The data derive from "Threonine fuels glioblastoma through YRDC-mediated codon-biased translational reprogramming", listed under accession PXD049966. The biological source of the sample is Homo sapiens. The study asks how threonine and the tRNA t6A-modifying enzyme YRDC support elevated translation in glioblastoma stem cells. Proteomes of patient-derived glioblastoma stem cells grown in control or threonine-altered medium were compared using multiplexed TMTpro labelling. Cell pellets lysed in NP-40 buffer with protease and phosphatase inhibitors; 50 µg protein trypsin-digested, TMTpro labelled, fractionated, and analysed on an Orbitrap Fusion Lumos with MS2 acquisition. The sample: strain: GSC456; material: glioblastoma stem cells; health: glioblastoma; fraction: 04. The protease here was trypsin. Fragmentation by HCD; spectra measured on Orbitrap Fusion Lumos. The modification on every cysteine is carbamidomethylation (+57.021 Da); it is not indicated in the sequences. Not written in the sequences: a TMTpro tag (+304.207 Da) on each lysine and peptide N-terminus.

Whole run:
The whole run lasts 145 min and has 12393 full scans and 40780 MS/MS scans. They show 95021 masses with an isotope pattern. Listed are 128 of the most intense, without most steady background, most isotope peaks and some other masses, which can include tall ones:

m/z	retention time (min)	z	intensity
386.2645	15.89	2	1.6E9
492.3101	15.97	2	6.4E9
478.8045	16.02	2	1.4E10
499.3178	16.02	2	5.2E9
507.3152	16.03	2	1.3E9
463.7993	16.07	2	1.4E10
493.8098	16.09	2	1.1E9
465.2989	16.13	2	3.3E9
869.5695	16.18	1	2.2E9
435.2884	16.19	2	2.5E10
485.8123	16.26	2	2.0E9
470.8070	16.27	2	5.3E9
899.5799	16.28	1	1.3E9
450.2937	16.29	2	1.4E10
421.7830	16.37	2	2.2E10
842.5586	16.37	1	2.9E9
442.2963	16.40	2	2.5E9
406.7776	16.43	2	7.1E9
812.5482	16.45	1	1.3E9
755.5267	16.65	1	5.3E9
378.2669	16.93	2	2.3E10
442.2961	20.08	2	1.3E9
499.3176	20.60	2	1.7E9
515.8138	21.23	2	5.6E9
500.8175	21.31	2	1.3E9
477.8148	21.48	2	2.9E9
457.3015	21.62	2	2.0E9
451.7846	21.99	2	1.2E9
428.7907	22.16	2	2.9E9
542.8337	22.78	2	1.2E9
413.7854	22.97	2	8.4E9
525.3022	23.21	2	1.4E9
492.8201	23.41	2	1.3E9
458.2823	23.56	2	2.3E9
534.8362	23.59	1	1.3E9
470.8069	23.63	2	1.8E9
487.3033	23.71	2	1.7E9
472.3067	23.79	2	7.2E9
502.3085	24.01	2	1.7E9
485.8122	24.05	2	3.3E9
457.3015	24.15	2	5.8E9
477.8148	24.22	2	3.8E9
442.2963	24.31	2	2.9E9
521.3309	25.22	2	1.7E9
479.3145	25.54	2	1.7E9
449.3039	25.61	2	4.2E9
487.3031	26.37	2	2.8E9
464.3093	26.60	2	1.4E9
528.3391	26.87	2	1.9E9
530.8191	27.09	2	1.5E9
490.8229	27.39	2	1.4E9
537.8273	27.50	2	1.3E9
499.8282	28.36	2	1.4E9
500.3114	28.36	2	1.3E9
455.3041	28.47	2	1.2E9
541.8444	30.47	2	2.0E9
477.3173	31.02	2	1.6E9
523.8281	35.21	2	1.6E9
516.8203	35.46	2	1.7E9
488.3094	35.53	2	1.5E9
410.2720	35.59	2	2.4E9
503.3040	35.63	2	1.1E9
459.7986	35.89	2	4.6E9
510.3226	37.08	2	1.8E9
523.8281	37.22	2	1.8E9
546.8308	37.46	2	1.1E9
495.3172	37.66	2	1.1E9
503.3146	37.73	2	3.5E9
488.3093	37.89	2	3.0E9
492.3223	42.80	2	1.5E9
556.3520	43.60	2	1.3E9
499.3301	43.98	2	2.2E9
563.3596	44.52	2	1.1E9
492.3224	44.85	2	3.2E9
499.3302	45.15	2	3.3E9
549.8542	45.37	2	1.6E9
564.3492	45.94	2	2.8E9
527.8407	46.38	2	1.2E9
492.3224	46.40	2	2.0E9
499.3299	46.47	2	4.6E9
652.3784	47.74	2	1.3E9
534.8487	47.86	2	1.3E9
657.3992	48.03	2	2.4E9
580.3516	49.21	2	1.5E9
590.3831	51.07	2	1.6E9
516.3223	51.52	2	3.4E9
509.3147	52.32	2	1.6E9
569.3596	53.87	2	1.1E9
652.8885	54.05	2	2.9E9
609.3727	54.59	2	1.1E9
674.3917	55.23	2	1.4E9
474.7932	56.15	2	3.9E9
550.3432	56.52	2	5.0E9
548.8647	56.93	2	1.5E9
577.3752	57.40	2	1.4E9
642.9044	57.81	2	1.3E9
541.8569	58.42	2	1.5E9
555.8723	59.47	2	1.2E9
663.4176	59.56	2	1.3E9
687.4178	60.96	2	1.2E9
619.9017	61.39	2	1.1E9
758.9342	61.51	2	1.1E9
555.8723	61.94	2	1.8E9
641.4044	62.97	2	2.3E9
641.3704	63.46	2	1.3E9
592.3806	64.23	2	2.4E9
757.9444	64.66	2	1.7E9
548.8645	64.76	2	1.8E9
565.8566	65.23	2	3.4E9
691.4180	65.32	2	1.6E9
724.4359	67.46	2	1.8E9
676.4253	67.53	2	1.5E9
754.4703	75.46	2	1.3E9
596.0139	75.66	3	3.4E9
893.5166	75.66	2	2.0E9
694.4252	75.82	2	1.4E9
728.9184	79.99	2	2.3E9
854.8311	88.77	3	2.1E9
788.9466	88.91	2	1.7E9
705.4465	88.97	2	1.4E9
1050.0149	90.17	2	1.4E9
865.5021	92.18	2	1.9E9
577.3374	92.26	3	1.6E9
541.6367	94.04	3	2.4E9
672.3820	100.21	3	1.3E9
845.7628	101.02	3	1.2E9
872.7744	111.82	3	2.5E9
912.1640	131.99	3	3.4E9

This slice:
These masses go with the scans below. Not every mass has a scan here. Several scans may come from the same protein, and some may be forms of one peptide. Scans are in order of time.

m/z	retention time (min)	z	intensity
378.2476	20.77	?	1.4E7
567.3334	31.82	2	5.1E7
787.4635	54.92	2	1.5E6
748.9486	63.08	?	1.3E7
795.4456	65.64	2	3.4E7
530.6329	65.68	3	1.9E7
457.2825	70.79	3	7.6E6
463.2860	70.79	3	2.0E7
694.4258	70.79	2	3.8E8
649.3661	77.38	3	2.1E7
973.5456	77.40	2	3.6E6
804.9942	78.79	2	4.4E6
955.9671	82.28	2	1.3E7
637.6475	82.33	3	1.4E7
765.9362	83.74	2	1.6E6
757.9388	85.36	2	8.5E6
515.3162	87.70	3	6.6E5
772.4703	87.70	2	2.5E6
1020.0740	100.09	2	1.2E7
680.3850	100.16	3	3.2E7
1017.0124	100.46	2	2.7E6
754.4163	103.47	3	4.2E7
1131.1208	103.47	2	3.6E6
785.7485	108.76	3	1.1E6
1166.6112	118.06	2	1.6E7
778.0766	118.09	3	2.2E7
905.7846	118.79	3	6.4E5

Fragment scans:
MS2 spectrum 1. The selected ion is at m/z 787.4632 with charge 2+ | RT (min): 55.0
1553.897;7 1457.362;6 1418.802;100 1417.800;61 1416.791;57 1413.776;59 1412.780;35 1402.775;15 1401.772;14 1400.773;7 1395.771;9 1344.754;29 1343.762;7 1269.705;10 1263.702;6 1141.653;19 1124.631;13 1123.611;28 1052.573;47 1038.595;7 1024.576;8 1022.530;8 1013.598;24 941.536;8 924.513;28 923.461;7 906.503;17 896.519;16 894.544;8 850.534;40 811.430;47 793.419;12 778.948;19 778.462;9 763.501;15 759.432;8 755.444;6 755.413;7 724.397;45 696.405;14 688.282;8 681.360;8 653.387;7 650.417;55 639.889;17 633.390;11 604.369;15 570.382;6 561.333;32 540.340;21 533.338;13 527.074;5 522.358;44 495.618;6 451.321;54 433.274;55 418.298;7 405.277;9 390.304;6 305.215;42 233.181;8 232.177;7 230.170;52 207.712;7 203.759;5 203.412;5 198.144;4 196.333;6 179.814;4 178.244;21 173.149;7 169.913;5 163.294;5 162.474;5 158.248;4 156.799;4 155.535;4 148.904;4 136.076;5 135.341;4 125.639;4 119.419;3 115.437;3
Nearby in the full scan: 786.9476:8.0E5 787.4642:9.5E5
Interpreted peaks: 451.32 y1 +K, 522.36 y2 +A, 650.42 y3 +Q, 763.50 y4 +I, 850.53 y5 +S, 1013.60 y6 +Y, 1141.65 y7 +Q, 433.27 b1 +Q, 561.33 b2 +Q, 724.40 b3 +Y, 811.43 b4 +S, 924.51 b5 +I, 1052.57 b6 +Q, 1123.61 b7 +A, 633.39 y3-NH3, 1124.63 y7-NH3, 793.42 b4-H2O, 906.50 b5-H2O, 405.28 a1, 533.34 a2, 696.41 a3, 896.52 a5, 1024.58 a6, 778.46 precursor-H2O++, 778.95 precursor-NH3++, 136.08 Imm-Y, 305.22 cleaved tag
Suggested sequence: QQYSIQAK
Confidence: 0.99
Runners-up: none
Protein: Pleckstrin homology domain-containing family G member 3 (PLEKHG3, A1L390)

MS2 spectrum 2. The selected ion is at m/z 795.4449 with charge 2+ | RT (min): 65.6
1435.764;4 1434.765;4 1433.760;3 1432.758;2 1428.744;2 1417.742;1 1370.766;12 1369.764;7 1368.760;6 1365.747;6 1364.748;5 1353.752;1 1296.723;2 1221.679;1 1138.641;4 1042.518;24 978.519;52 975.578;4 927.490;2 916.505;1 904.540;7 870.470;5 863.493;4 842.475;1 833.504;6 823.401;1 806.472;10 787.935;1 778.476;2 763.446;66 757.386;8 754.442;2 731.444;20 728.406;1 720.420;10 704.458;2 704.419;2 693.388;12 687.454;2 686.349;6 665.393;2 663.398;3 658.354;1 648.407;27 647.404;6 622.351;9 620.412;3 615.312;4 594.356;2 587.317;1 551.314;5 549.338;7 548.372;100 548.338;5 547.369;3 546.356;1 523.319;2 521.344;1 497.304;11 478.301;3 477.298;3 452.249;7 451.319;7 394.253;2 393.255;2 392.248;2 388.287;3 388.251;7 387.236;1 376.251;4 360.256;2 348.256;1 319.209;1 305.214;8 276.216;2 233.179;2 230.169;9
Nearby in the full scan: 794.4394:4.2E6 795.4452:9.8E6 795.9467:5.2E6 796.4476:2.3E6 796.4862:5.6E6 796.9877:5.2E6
Interpreted peaks: 451.32 y1 +K, 548.37 y2 +P, 663.40 y3 +D, 720.42 y4 +G, 833.50 y5 +L, 904.54 y6 +A, 975.58 y7 +A, 1138.64 y8 +Y, 452.25 b1 +M[+15.9949], 615.31 b2 +Y, 686.35 b3 +A, 757.39 b4 +A, 870.47 b5 +L, 927.49 b6 +G, 1042.52 b7 +D, 551.31 b2-CH4SO, 622.35 b3-CH4SO, 693.39 b4-CH4SO, 806.47 b5-CH4SO, 863.49 b6-CH4SO, 978.52 b7-CH4SO, 587.32 a2, 658.35 a3, 842.48 a5, 763.45 precursor-CH4SO++, 305.21 cleaved tag
Suggested sequence: M[+15.9949]YAALGDPK
Confidence: 0.99
Runners-up: none
Protein: DNA-dependent protein kinase catalytic subunit (PRKDC, P78527)

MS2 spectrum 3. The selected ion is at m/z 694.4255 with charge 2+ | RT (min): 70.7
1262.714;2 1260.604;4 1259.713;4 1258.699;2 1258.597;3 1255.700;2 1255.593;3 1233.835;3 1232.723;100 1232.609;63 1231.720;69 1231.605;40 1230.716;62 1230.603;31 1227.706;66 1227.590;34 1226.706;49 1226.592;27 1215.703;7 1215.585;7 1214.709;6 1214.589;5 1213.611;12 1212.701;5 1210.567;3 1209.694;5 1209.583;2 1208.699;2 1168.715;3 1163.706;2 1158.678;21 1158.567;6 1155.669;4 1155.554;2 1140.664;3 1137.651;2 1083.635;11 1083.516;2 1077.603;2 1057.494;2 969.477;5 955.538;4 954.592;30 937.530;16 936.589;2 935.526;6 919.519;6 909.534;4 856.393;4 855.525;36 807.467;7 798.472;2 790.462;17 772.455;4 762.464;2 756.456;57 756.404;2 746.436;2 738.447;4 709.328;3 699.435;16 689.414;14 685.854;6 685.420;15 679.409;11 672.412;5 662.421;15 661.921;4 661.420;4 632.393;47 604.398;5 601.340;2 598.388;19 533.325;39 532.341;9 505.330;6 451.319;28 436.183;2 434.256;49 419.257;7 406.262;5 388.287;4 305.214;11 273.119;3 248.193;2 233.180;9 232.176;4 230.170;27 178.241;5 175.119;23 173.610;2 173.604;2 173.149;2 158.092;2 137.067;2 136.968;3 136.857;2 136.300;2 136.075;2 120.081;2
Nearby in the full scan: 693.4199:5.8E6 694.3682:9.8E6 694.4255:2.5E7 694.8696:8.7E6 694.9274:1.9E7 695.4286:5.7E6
Interpreted peaks: 451.32 y1 +K, 598.39 y2 +F, 699.44 y3 +T, 756.46 y4 +G, 855.53 y5 +V, 954.59 y6 +V, 434.26 b1 +E, 533.33 b2 +V, 632.39 b3 +V, 689.41 b4 +G, 790.46 b5 +T, 937.53 b6 +F, 738.45 y4-H2O, 419.26 y5-H2O++, 936.59 y6-H2O, 772.46 b5-H2O, 919.52 b6-H2O, 406.26 a1, 505.33 a2, 604.40 a3, 661.42 a4, 762.46 a5, 909.53 a6, 685.42 precursor-H2O++, 120.08 Imm-F, 305.21 cleaved tag
Suggested sequence: EVVGTFK
Confidence: 0.99
Runners-up: none
Protein: Branched-chain-amino-acid aminotransferase, cytosolic (BCAT1, P54687)

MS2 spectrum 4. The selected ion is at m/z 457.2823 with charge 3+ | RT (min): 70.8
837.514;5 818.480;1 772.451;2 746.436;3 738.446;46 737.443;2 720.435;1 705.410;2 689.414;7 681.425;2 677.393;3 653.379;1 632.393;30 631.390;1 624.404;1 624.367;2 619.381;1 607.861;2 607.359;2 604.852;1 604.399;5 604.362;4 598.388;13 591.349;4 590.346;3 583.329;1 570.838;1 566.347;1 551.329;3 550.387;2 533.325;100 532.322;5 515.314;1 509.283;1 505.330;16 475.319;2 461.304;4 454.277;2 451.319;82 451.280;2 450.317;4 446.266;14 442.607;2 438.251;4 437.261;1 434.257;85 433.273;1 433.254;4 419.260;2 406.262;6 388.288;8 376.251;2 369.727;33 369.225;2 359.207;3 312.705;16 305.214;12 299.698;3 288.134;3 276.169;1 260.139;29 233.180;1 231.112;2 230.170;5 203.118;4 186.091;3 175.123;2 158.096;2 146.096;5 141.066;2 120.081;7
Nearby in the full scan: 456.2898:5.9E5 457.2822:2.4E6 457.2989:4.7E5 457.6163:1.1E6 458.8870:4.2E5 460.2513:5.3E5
Compared with scan 3, the neutral mass is about 18.01 Da lighter. Recurring here: that scan's b1, b2, b3, b4, y1 and y2. Shifted by that mass: that scan's b5 to 772.45, y3 to 681.43, y4 to 738.45, y5 to 837.51.
Interpreted peaks: 451.32 y1 +K, 598.39 y2 +F, 299.70 y2++, 681.43 y3 +T[-18.0106], 738.45 y4 +G, 369.73 y4++, 837.51 y5 +V, 419.26 y5++, 434.26 b1 +E, 533.33 b2 +V, 632.39 b3 +V, 689.41 b4 +G, 772.45 b5 +T[-18.0106], 720.44 y4-H2O, 515.31 b2-H2O, 406.26 a1, 505.33 a2, 604.40 a3, 451.28 precursor-H2O+++, 141.07 internal-GT[-18.0106], 203.12 internal-T[-18.0106]F-CO, 231.11 internal-T[-18.0106]F, 288.13 internal-GT[-18.0106]F, 120.08 Imm-F, 305.21 cleaved tag
Suggested sequence: EVVGT[-18.0106]FK
Confidence: 0.90
Runners-up: none
Protein: Branched-chain-amino-acid aminotransferase, cytosolic (BCAT1, P54687)

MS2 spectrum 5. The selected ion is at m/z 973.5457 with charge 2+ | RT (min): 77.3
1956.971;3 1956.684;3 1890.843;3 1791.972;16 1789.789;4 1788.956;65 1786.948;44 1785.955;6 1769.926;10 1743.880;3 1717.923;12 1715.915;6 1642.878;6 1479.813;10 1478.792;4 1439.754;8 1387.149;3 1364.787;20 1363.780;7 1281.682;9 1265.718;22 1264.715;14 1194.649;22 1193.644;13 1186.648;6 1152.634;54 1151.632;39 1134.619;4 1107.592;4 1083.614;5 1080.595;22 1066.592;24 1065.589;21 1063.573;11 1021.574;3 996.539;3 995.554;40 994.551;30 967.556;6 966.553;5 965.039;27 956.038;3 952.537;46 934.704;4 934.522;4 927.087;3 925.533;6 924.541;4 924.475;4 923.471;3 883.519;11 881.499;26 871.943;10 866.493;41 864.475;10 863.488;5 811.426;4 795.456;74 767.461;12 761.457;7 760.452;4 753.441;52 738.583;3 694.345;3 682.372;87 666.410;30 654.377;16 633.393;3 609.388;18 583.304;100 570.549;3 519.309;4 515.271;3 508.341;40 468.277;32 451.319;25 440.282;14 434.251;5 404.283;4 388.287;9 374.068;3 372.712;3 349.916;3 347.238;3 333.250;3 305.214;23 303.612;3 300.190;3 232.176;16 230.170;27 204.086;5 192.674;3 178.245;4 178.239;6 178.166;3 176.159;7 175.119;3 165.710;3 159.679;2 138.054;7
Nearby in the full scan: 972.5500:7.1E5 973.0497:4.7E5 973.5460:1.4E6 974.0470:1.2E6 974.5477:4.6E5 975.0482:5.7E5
Interpreted peaks: 451.32 y1 +K, 508.34 y2 +G, 609.39 y3 +T, 666.41 y4 +G, 753.44 y5 +S, 881.50 y6 +Q, 952.54 y7 +A, 1080.60 y8 +Q, 1151.63 y9 +A, 1264.72 y10 +I, 1363.78 y11 +V, 468.28 b1 +Y, 583.30 b2 +D, 682.37 b3 +V, 795.46 b4 +I, 866.49 b5 +A, 994.55 b6 +Q, 1065.59 b7 +A, 1193.64 b8 +Q, 863.49 y6-H2O, 864.48 y6-NH3, 934.52 y7-H2O, 1063.57 y8-NH3, 440.28 a1, 654.38 a3, 767.46 a4, 966.55 a6, 965.04 precursor-NH3++, 305.21 cleaved tag, 967.56 a6 M+1, 1066.59 b7 M+1, 1152.63 y9 M+1, 1265.72 y10 M+1
Suggested sequence: YDVIAQAQSGTGK
Confidence: 0.99
Runners-up: none
Protein: Eukaryotic initiation factor 4A-II (EIF4A2, Q14240) (or a close relative)

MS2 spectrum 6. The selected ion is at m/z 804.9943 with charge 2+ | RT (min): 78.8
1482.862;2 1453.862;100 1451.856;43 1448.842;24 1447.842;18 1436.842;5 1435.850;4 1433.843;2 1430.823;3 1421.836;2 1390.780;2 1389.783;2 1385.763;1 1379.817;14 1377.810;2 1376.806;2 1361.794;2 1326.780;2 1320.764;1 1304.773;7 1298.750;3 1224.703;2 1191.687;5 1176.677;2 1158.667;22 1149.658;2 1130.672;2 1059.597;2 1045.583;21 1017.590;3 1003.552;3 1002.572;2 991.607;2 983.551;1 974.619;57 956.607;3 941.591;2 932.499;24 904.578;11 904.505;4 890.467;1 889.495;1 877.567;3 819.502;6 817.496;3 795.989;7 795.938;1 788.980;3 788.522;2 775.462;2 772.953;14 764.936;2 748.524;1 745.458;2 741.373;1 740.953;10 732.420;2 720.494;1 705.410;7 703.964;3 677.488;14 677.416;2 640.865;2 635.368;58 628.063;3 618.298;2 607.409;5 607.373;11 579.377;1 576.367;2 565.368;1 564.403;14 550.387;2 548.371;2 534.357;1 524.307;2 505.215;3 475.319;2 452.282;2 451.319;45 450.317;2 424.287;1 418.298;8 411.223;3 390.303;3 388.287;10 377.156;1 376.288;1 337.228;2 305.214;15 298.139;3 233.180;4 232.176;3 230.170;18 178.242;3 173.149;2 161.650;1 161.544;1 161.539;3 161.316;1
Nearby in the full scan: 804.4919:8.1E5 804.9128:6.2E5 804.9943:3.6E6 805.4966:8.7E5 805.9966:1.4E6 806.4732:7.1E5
Interpreted peaks: 451.32 y1 +K, 550.39 y2 +V, 607.41 y3 +G, 720.49 y4 +L, 904.58 y6 +PS, 1191.69 y9 +GTE, 418.30 b1 +I, 475.32 b2 +G, 576.37 b3 +T, 705.41 b4 +E, 889.50 b6 +PS, 1002.57 b7 +L, 1059.60 b8 +G, 1158.67 b9 +V, 390.30 a1, 548.37 a3, 677.42 a4, 1130.67 a9, 795.99 precursor-H2O++, 305.21 cleaved tag
Suggested sequence: IGTEPSLGVK
Confidence: 0.99
Runners-up: none
Protein: Branched-chain-amino-acid aminotransferase, cytosolic (BCAT1, P54687)

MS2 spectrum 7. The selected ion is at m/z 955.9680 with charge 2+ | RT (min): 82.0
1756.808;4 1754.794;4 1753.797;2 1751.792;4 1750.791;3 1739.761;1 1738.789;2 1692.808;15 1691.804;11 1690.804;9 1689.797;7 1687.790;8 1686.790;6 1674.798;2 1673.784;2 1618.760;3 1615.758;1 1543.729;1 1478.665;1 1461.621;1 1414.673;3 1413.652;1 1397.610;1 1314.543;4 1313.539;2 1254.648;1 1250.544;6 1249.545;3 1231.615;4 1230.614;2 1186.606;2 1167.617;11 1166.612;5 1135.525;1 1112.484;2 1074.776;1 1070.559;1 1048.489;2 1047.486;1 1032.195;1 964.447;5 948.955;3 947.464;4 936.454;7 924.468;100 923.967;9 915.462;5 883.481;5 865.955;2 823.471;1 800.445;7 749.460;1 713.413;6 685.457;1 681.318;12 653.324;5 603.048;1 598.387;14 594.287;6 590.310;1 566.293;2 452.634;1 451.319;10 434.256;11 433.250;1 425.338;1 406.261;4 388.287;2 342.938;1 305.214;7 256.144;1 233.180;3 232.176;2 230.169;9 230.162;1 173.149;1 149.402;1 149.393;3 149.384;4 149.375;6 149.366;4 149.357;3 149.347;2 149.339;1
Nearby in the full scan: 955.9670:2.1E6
Interpreted peaks: 451.32 y1 +K, 598.39 y2 +F, 713.41 y3 +D, 800.45 y4 +S, 1230.61 y7 +PWM[+15.9949], 434.26 b1 +E, 594.29 b2 +C, 681.32 b3 +S, 964.45 b5 +PW, 1313.54 b8 +M[+15.9949]SD, 883.48 y5-CH4SO, 1166.61 y7-CH4SO, 1047.49 b6-CH4SO, 1249.55 b8-CH4SO, 406.26 a1, 566.29 a2, 653.32 a3, 936.45 a5, 923.97 precursor-CH4SO++, 305.21 cleaved tag
Suggested sequence: ECSPWM[+15.9949]SDFK
Confidence: 0.99
Runners-up: none
Protein: DNA-dependent protein kinase catalytic subunit (PRKDC, P78527)

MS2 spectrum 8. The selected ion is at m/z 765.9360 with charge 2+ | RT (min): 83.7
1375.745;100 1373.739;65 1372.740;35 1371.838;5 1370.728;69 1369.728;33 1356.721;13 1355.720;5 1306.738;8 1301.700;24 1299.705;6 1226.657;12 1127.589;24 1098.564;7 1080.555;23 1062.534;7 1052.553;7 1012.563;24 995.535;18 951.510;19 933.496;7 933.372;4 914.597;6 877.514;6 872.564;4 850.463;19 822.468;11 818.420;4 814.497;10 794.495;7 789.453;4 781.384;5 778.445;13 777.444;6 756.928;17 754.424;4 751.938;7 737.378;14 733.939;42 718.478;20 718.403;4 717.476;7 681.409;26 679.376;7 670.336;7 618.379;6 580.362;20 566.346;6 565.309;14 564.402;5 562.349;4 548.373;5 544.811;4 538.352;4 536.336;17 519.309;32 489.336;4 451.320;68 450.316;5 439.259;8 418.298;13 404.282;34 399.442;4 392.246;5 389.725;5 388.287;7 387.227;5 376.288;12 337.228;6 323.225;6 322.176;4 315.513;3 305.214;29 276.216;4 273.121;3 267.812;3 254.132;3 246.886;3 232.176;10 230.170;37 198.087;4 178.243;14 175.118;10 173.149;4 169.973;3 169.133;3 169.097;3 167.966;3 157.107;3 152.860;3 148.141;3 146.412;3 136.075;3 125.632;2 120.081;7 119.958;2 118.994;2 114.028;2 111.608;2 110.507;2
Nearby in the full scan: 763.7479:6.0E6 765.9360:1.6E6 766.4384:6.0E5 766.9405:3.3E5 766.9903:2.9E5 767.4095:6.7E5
Interpreted peaks: 451.32 y1 +K, 580.36 y2 +E, 681.41 y3 +T, 794.50 y4 +L, 1012.56 y5 +W[+31.9898], 1127.59 y6 +D, 404.28 b1 +V, 519.31 b2 +D, 737.38 b3 +W[+31.9898], 850.46 b4 +L, 951.51 b5 +T, 1080.56 b6 +E, 562.35 y2-H2O, 995.54 y5-NH3, 933.50 b5-H2O, 1062.53 b6-H2O, 376.29 a1, 822.47 a4, 1052.55 a6, 756.93 precursor-H2O++, 305.21 cleaved tag
Suggested sequence: VDW[+31.9898]LTEK
Confidence: 0.90
Runners-up: none
Protein: Eukaryotic initiation factor 4A-II (EIF4A2, Q14240) (or a close relative)

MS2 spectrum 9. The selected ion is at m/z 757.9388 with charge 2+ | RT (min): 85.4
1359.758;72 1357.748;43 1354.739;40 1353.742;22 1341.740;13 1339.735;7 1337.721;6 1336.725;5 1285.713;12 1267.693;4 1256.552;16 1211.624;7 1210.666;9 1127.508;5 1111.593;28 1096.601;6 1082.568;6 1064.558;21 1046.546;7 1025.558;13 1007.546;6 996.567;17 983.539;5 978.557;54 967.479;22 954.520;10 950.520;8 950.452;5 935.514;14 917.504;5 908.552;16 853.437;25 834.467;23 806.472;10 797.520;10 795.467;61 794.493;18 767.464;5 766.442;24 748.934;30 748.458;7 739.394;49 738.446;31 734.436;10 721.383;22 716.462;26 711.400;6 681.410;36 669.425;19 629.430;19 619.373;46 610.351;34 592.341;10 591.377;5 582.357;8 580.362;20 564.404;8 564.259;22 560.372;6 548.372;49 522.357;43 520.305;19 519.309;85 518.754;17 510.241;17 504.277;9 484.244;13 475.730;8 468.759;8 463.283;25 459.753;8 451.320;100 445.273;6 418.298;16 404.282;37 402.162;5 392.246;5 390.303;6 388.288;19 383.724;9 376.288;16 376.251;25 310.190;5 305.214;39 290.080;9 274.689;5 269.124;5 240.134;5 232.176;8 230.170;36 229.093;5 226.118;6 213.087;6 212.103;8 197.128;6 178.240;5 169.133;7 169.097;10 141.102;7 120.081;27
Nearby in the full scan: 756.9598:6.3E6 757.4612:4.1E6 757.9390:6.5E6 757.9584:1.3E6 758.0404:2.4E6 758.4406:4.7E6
Compared with scan 8, the neutral mass is about 15.99 Da lighter. The peaks in common include that scan's b1, b2, y1, y2, y3 and y4. Moved by the same mass: scan 8's b3 to 721.38, b4 to 834.47, b5 to 935.51, b6 to 1064.56, y5 to 996.57.
Interpreted peaks: 451.32 y1 +K, 580.36 y2 +E, 681.41 y3 +T, 794.49 y4 +L, 996.57 y5 +W[+15.9949], 1111.59 y6 +D, 404.28 b1 +V, 519.31 b2 +D, 721.38 b3 +W[+15.9949], 834.47 b4 +L, 935.51 b5 +T, 1064.56 b6 +E, 978.56 y5-H2O, 917.50 b5-H2O, 1046.55 b6-H2O, 376.29 a1, 806.47 a4, 748.93 precursor-H2O++, 305.21 cleaved tag
Suggested sequence: VDW[+15.9949]LTEK
Confidence: 0.90
Runners-up: none
Protein: Eukaryotic initiation factor 4A-II (EIF4A2, Q14240) (or a close relative)

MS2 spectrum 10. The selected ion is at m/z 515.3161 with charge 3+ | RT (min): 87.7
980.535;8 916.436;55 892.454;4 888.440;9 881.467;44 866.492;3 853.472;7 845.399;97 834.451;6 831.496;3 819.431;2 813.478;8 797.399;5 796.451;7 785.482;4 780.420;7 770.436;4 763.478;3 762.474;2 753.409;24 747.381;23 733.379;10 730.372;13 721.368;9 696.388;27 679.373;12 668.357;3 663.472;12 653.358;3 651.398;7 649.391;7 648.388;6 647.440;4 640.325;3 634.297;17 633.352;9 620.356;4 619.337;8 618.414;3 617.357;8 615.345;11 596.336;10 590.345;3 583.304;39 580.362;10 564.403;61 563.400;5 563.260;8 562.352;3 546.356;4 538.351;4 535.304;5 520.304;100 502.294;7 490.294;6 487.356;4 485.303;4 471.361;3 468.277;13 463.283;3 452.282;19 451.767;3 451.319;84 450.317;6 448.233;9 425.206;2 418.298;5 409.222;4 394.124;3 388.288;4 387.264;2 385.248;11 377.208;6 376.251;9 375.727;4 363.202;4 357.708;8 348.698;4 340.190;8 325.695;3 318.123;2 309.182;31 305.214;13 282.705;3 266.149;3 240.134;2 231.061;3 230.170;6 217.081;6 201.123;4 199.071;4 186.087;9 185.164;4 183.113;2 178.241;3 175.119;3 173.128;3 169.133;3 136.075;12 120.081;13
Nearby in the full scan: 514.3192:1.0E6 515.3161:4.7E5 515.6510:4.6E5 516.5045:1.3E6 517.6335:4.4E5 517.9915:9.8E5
Interpreted peaks: 451.32 y1 +K, 564.40 y2 +I, 282.71 y2++, 663.47 y3 +V, 468.28 b1 +Y, 583.30 b2 +D, 696.39 b3 +L, 753.41 b4 +G, 881.47 b5 +Q, 980.54 b6 +V, 853.47 a5, 136.08 Imm-Y, 305.21 cleaved tag
Suggested sequence: YDLGQVIK
Confidence: 0.99
Runners-up: none
Protein: CaM kinase-like vesicle-associated protein (CAMKV, Q8NCB2)

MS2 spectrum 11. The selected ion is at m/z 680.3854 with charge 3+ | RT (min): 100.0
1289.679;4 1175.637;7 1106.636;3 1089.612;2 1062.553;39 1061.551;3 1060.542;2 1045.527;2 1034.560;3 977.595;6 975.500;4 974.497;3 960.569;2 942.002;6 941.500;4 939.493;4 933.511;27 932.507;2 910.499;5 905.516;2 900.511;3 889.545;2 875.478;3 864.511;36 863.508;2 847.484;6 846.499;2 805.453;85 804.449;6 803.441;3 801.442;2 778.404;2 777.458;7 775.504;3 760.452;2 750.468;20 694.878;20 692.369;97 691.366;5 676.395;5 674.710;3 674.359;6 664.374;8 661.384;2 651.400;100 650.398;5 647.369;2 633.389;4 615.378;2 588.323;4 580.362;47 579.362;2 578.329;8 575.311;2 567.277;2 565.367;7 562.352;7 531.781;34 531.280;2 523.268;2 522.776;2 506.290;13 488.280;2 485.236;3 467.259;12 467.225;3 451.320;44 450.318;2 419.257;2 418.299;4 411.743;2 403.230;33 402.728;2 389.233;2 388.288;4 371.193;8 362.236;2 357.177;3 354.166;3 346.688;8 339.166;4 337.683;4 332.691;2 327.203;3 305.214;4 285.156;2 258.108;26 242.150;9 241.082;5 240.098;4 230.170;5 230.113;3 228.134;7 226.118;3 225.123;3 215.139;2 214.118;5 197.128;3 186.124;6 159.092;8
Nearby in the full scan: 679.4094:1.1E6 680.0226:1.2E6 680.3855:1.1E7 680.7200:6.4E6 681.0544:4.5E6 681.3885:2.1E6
Interpreted peaks: 451.32 y1 +K, 580.36 y2 +E, 651.40 y3 +A, 750.47 y4 +V, 864.51 y5 +N, 977.60 y6 +I, 1106.64 y7 +E, 362.24 b1 +G, 419.26 b2 +G, 506.29 b3 +S, 692.37 b4 +W, 805.45 b5 +I, 933.51 b6 +Q, 1062.55 b7 +E, 1175.64 b8 +I, 1289.68 b9 +N, 562.35 y2-H2O, 633.39 y3-H2O, 846.50 y5-H2O, 847.48 y5-NH3, 960.57 y6-NH3, 1089.61 y7-NH3, 488.28 b3-H2O, 674.36 b4-H2O, 1045.53 b7-NH3, 664.37 a4, 777.46 a5, 905.52 a6, 1034.56 a7, 674.71 precursor-NH3+++, 186.12 internal-NV-CO, 214.12 internal-NV, 228.13 internal-IN, 230.11 internal-QE-CO, 240.10 internal-QE-H2O, 242.15 internal-IQ, 258.11 internal-QE, 285.16 internal-NVA, 327.20 internal-INV, 339.17 internal-EIN-H2O, 357.18 internal-EIN, 371.19 internal-IQE, 485.24 internal-QEIN, 159.09 Imm-W, 305.21 cleaved tag
Suggested sequence: GGSWIQEINVAEK
Confidence: 0.99
Runners-up: none
Protein: DNA-dependent protein kinase catalytic subunit (PRKDC, P78527)

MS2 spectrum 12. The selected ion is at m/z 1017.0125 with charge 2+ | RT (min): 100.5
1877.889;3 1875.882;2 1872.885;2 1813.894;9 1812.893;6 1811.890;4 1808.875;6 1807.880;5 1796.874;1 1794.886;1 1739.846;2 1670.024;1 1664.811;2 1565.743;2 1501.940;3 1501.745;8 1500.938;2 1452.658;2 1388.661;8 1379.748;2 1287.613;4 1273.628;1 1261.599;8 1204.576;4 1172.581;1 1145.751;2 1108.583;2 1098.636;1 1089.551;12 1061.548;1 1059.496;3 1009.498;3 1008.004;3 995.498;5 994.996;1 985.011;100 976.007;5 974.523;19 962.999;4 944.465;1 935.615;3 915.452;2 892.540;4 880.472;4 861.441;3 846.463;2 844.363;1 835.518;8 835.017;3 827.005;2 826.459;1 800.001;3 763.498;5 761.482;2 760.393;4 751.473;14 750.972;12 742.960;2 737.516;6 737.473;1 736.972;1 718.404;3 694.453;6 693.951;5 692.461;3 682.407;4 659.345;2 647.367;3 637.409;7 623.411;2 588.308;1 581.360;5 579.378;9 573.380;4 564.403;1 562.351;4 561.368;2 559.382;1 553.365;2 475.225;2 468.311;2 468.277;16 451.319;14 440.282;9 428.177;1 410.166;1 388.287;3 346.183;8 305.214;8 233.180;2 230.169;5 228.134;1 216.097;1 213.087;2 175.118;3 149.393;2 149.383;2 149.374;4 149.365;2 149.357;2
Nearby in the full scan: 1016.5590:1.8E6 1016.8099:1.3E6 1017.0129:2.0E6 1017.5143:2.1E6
Interpreted peaks: 175.12 y1 +R, 346.18 y3 +GN, 475.23 y4 +E, 588.31 y5 +L, 659.35 y6 +A, 760.39 y7 +T, 861.44 y8 +T, 974.52 y9 +L, 1089.55 y10 +D, 1204.58 y11 +D, 1452.66 y13 +TM[+15.9949], 1565.74 y14 +L, 468.28 b1 +Y, 581.36 b2 +L, 682.41 b3 +T, 944.47 b5 +M[+15.9949]D, 1059.50 b6 +D, 1172.58 b7 +L, 1273.63 b8 +T, 1287.61 y12-CH4SO, 1388.66 y13-CH4SO, 1501.75 y14-CH4SO, 880.47 b5-CH4SO, 995.50 b6-CH4SO, 1108.58 b7-CH4SO, 440.28 a1, 553.37 a2, 985.01 precursor-CH4SO++, 1008.00 precursor-H2O++, 305.21 cleaved tag
Suggested sequence: YLTM[+15.9949]DDLTTALEGNR
Confidence: 0.99
Runners-up: none
Protein: Branched-chain-amino-acid aminotransferase, cytosolic (BCAT1, P54687)

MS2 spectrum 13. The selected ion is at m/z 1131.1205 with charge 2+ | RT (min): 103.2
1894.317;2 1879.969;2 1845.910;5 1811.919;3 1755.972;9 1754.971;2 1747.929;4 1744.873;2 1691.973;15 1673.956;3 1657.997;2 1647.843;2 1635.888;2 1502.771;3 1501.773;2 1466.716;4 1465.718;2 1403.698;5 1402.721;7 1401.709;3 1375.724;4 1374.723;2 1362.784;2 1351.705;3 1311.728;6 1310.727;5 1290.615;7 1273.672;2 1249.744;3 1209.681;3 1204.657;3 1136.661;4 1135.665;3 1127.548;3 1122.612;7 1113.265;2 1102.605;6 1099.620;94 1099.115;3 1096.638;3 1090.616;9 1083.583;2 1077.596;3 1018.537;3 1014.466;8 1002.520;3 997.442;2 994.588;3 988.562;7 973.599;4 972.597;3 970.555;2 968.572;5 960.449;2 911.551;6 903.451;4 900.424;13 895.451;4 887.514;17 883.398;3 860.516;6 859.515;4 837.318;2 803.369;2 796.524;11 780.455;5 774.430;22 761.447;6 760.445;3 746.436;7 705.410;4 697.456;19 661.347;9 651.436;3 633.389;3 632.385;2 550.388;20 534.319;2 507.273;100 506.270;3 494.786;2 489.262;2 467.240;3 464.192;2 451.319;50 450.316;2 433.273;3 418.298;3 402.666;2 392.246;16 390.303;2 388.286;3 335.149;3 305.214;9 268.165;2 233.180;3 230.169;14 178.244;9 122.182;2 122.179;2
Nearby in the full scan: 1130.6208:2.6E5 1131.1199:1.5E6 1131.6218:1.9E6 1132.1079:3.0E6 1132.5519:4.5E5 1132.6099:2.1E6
Interpreted peaks: 451.32 y1 +K, 550.39 y2 +V, 697.46 y3 +F, 796.52 y4 +V, 911.55 y5 +D, 1273.67 y8 +NTM[+15.9949], 1374.72 y9 +T, 1754.97 y13, 392.25 b1 +S, 507.27 b2 +D, 661.35 b4 +PG, 774.43 b5 +L, 887.51 b6 +L, 988.56 b7 +T, 1102.61 b8 +N, 1465.72 b11 +TM[+15.9949]D, 994.59 y6-CH4SO, 1209.68 y8-CH4SO, 1310.73 y9-CH4SO, 489.26 b2-H2O, 970.56 b7-H2O, 1401.71 b11-CH4SO, 1647.84 b13-CH4SO, 746.44 a5, 859.52 a6, 1099.12 precursor-CH4SO++, 1122.61 precursor-NH3++, 268.17 internal-PGL, 305.21 cleaved tag, 1311.73 y9-CH4SO M+1, 1375.72 y9 M+1, 1466.72 b11 M+1
Suggested sequence: SDPGLLTNTM[+15.9949]DVFVK
Confidence: 0.99
Runners-up: none
Protein: DNA-dependent protein kinase catalytic subunit (PRKDC, P78527)
Another precursor seems to contribute: ITNQVIYLNPPIEECR (2+, m/z 1132.11): 335.15 y2, 464.19 y3, 633.39 b3, 761.45 b4, 803.37 y6, 860.52 b5, 900.42 y7, 973.60 b6, 1014.47 y8, 1127.55 y9, 1136.66 b7, 1249.74 b8, 1290.62 y10, 1403.70 y11, 1502.77 y12, 1744.87 y14, 1845.91 y15

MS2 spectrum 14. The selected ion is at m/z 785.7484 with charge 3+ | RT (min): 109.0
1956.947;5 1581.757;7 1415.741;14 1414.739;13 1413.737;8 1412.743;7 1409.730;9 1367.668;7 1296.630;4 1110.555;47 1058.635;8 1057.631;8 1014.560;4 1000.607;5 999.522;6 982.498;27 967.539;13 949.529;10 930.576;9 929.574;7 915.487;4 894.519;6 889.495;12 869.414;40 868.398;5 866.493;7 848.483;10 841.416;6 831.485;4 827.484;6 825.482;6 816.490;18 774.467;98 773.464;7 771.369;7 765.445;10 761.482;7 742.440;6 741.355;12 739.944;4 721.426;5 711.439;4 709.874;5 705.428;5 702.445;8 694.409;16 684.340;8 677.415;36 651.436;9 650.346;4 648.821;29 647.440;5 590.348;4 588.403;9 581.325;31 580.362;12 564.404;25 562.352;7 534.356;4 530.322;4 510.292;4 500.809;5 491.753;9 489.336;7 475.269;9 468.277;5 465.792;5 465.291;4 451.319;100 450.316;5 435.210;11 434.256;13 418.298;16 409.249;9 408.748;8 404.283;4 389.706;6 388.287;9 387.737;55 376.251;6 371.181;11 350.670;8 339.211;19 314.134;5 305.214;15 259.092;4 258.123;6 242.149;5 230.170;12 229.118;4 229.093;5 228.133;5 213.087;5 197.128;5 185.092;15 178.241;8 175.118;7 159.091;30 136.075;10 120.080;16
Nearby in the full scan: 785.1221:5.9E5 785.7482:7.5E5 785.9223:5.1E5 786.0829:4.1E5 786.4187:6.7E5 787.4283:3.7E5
Interpreted peaks: 451.32 y1 +K, 580.36 y2 +E, 677.42 y3 +P, 339.21 y3++, 774.47 y4 +P, 387.74 y4++, 889.50 y5 +D, 434.26 b1 +E, 581.33 b2 +F, 741.36 b3 +C, 869.41 b4 +Q, 982.50 b5 +L, 1110.56 b6 +Q, 1296.63 b7 +W, 1367.67 b8 +A, 1581.76 b10 +VD, 562.35 y2-H2O, 841.42 a4, 185.09 internal-DP-CO, 213.09 internal-DP, 242.15 internal-QL, 258.12 internal-WA, 120.08 Imm-F, 159.09 Imm-W, 305.21 cleaved tag
Suggested sequence: EFCQLQWAVDPPEK
Confidence: 0.99
Runners-up: none
Protein: Up-regulator of cell proliferation (URGCP, Q8TCY9)

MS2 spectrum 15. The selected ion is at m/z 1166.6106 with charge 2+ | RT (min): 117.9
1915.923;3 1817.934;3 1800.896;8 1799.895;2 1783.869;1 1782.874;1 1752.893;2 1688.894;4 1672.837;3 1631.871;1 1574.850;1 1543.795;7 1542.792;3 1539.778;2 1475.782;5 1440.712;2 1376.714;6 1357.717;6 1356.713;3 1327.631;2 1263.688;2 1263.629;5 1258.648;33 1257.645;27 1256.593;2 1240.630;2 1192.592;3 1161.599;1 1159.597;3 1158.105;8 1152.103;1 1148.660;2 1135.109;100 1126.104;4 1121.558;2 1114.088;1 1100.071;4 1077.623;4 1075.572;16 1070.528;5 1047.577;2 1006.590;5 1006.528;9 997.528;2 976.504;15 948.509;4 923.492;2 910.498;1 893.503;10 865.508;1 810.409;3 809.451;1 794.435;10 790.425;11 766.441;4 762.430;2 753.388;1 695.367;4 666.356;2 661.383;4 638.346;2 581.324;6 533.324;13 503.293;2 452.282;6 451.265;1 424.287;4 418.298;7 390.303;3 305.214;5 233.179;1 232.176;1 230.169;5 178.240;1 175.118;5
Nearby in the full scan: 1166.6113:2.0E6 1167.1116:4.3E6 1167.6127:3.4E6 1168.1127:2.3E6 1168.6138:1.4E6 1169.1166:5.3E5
Interpreted peaks: 175.12 y1 +R, 451.27 y3 +YI, 809.45 y7, 910.50 y8 +T, 997.53 y9 +S, 1257.65 y11 +PY, 1356.71 y12 +V, 1542.79 y13 +W, 1799.90 y15 +QE, 418.30 b1 +L, 533.32 b2 +D, 661.38 b3 +Q, 790.43 b4 +E, 976.50 b5 +W, 1075.57 b6 +V, 1240.63 y11-NH3, 1782.87 y15-NH3, 390.30 a1, 762.43 a4, 948.51 a5, 1047.58 a6, 1158.11 precursor-NH3++, 305.21 cleaved tag, 1258.65 y11 M+1, 1783.87 y15-NH3 M+1
Suggested sequence: LDQEWVPYSTSASLYIR
Confidence: 0.99
Runners-up: none
Protein: Branched-chain-amino-acid aminotransferase, cytosolic (BCAT1, P54687)

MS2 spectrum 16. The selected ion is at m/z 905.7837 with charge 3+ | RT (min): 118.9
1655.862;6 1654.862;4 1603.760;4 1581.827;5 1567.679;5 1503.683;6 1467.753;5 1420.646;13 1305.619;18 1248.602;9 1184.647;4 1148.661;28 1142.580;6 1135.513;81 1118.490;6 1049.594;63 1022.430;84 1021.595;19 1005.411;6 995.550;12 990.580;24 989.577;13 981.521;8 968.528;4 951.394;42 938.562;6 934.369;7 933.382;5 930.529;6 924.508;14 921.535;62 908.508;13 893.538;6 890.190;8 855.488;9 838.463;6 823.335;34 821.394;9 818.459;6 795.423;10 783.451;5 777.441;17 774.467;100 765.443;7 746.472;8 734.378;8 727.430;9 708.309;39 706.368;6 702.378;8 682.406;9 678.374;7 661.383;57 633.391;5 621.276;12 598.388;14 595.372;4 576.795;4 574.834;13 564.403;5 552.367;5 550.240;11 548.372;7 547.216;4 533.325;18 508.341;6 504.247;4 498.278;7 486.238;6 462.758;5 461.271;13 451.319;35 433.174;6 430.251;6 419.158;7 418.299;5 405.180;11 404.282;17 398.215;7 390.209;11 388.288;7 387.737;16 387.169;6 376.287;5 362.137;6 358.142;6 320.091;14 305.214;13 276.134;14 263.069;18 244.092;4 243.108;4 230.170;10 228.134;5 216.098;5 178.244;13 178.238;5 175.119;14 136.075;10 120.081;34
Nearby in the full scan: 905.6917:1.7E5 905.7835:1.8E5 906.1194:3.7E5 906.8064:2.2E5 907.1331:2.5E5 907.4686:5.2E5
Interpreted peaks: 175.12 y1 +R, 390.21 y3 +SQ, 550.24 y4 +C, 621.28 y5 +A, 708.31 y6 +S, 823.34 y7 +D, 951.39 y8 +Q, 1022.43 y9 +A, 1135.51 y10 +L, 1248.60 y11 +I, 1305.62 y12 +G, 1420.65 y13 +N[+0.9840], 1567.68 y14 +M[+15.9949], 404.28 b1 +V, 533.33 b2 +E, 661.38 b3 +Q, 774.47 b4 +L, 921.54 b5 +F, 1049.59 b6 +Q, 1148.66 b7 +V, 1467.75 b10 +M[+15.9949]N[+0.9840]G, 933.38 y8-H2O, 934.37 y8-NH3, 1005.41 y9-NH3, 1118.49 y10-NH3, 1503.68 y14-CH4SO, 376.29 a1, 633.39 a3, 746.47 a4, 893.54 a5, 1021.60 a6, 216.10 internal-SQ, 228.13 internal-QV, 244.09 internal-QD, 263.07 internal-M[+15.9949]N[+0.9840], 276.13 internal-FQ, 320.09 internal-M[+15.9949]N[+0.9840]G, 362.14 internal-VM[+15.9949]N[+0.9840], 419.16 internal-VM[+15.9949]N[+0.9840]G, 433.17 internal-M[+15.9949]N[+0.9840]GI, 120.08 Imm-F, 305.21 cleaved tag
Suggested sequence: VEQLFQVM[+15.9949]N[+0.9840]GILAQDSACSQR
Confidence: 0.90
Runners-up: none
Protein: DNA-dependent protein kinase catalytic subunit (PRKDC, P78527)

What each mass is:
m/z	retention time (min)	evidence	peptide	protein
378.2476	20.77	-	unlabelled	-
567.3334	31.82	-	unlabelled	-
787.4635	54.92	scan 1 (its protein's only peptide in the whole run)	QQYSIQAK	PLEKHG3 (rests on one peptide)
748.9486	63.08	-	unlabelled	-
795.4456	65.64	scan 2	M[+15.9949]YAALGDPK	PRKDC
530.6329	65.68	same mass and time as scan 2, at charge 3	M[+15.9949]YAALGDPK	PRKDC
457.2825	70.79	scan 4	EVVGT[-18.0106]FK	BCAT1
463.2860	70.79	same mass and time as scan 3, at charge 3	EVVGTFK	BCAT1
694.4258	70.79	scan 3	EVVGTFK	BCAT1
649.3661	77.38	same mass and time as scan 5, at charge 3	YDVIAQAQSGTGK	EIF4A2 (or a close relative)
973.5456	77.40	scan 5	YDVIAQAQSGTGK	EIF4A2 (or a close relative)
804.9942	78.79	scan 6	IGTEPSLGVK	BCAT1
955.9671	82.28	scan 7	ECSPWM[+15.9949]SDFK	PRKDC
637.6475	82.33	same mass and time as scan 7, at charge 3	ECSPWM[+15.9949]SDFK	PRKDC
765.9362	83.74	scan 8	VDW[+31.9898]LTEK	EIF4A2 (or a close relative)
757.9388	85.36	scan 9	VDW[+15.9949]LTEK	EIF4A2 (or a close relative)
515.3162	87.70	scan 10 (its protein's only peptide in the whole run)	YDLGQVIK	CAMKV (rests on one peptide)
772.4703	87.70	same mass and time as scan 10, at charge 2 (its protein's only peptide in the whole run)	YDLGQVIK	CAMKV (rests on one peptide)
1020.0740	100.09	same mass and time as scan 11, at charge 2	GGSWIQEINVAEK	PRKDC
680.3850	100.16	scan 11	GGSWIQEINVAEK	PRKDC
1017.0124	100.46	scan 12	YLTM[+15.9949]DDLTTALEGNR	BCAT1
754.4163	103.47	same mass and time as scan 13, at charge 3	SDPGLLTNTM[+15.9949]DVFVK	PRKDC
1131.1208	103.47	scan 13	SDPGLLTNTM[+15.9949]DVFVK	PRKDC
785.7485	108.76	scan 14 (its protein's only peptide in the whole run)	EFCQLQWAVDPPEK	URGCP (rests on one peptide)
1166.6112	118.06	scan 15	LDQEWVPYSTSASLYIR	BCAT1
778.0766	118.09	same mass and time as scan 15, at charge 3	LDQEWVPYSTSASLYIR	BCAT1
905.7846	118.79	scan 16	VEQLFQVM[+15.9949]N[+0.9840]GILAQDSACSQR	PRKDC

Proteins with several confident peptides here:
- Scans 2, 7, 11, 13 and 16: 5 peptides of DNA-dependent protein kinase catalytic subunit (PRKDC, P78527). These scans cover residues 3613-3621, 3682-3691, 3764-3784, 3993-4007 and 4024-4036 of its 4128 residues.
- Scans 3, 4, 6, 12 and 15: 4 peptides of Branched-chain-amino-acid aminotransferase, cytosolic (BCAT1, P54687). These scans cover residues 20-26, 147-163, 167-176 and 310-324 of its 386 residues.
- Scans 5, 8 and 9: 2 peptides of Eukaryotic initiation factor 4A-II (EIF4A2, Q14240). These scans cover residues 71-83 and 286-292 of its 407 residues. Each could also come from a close relative.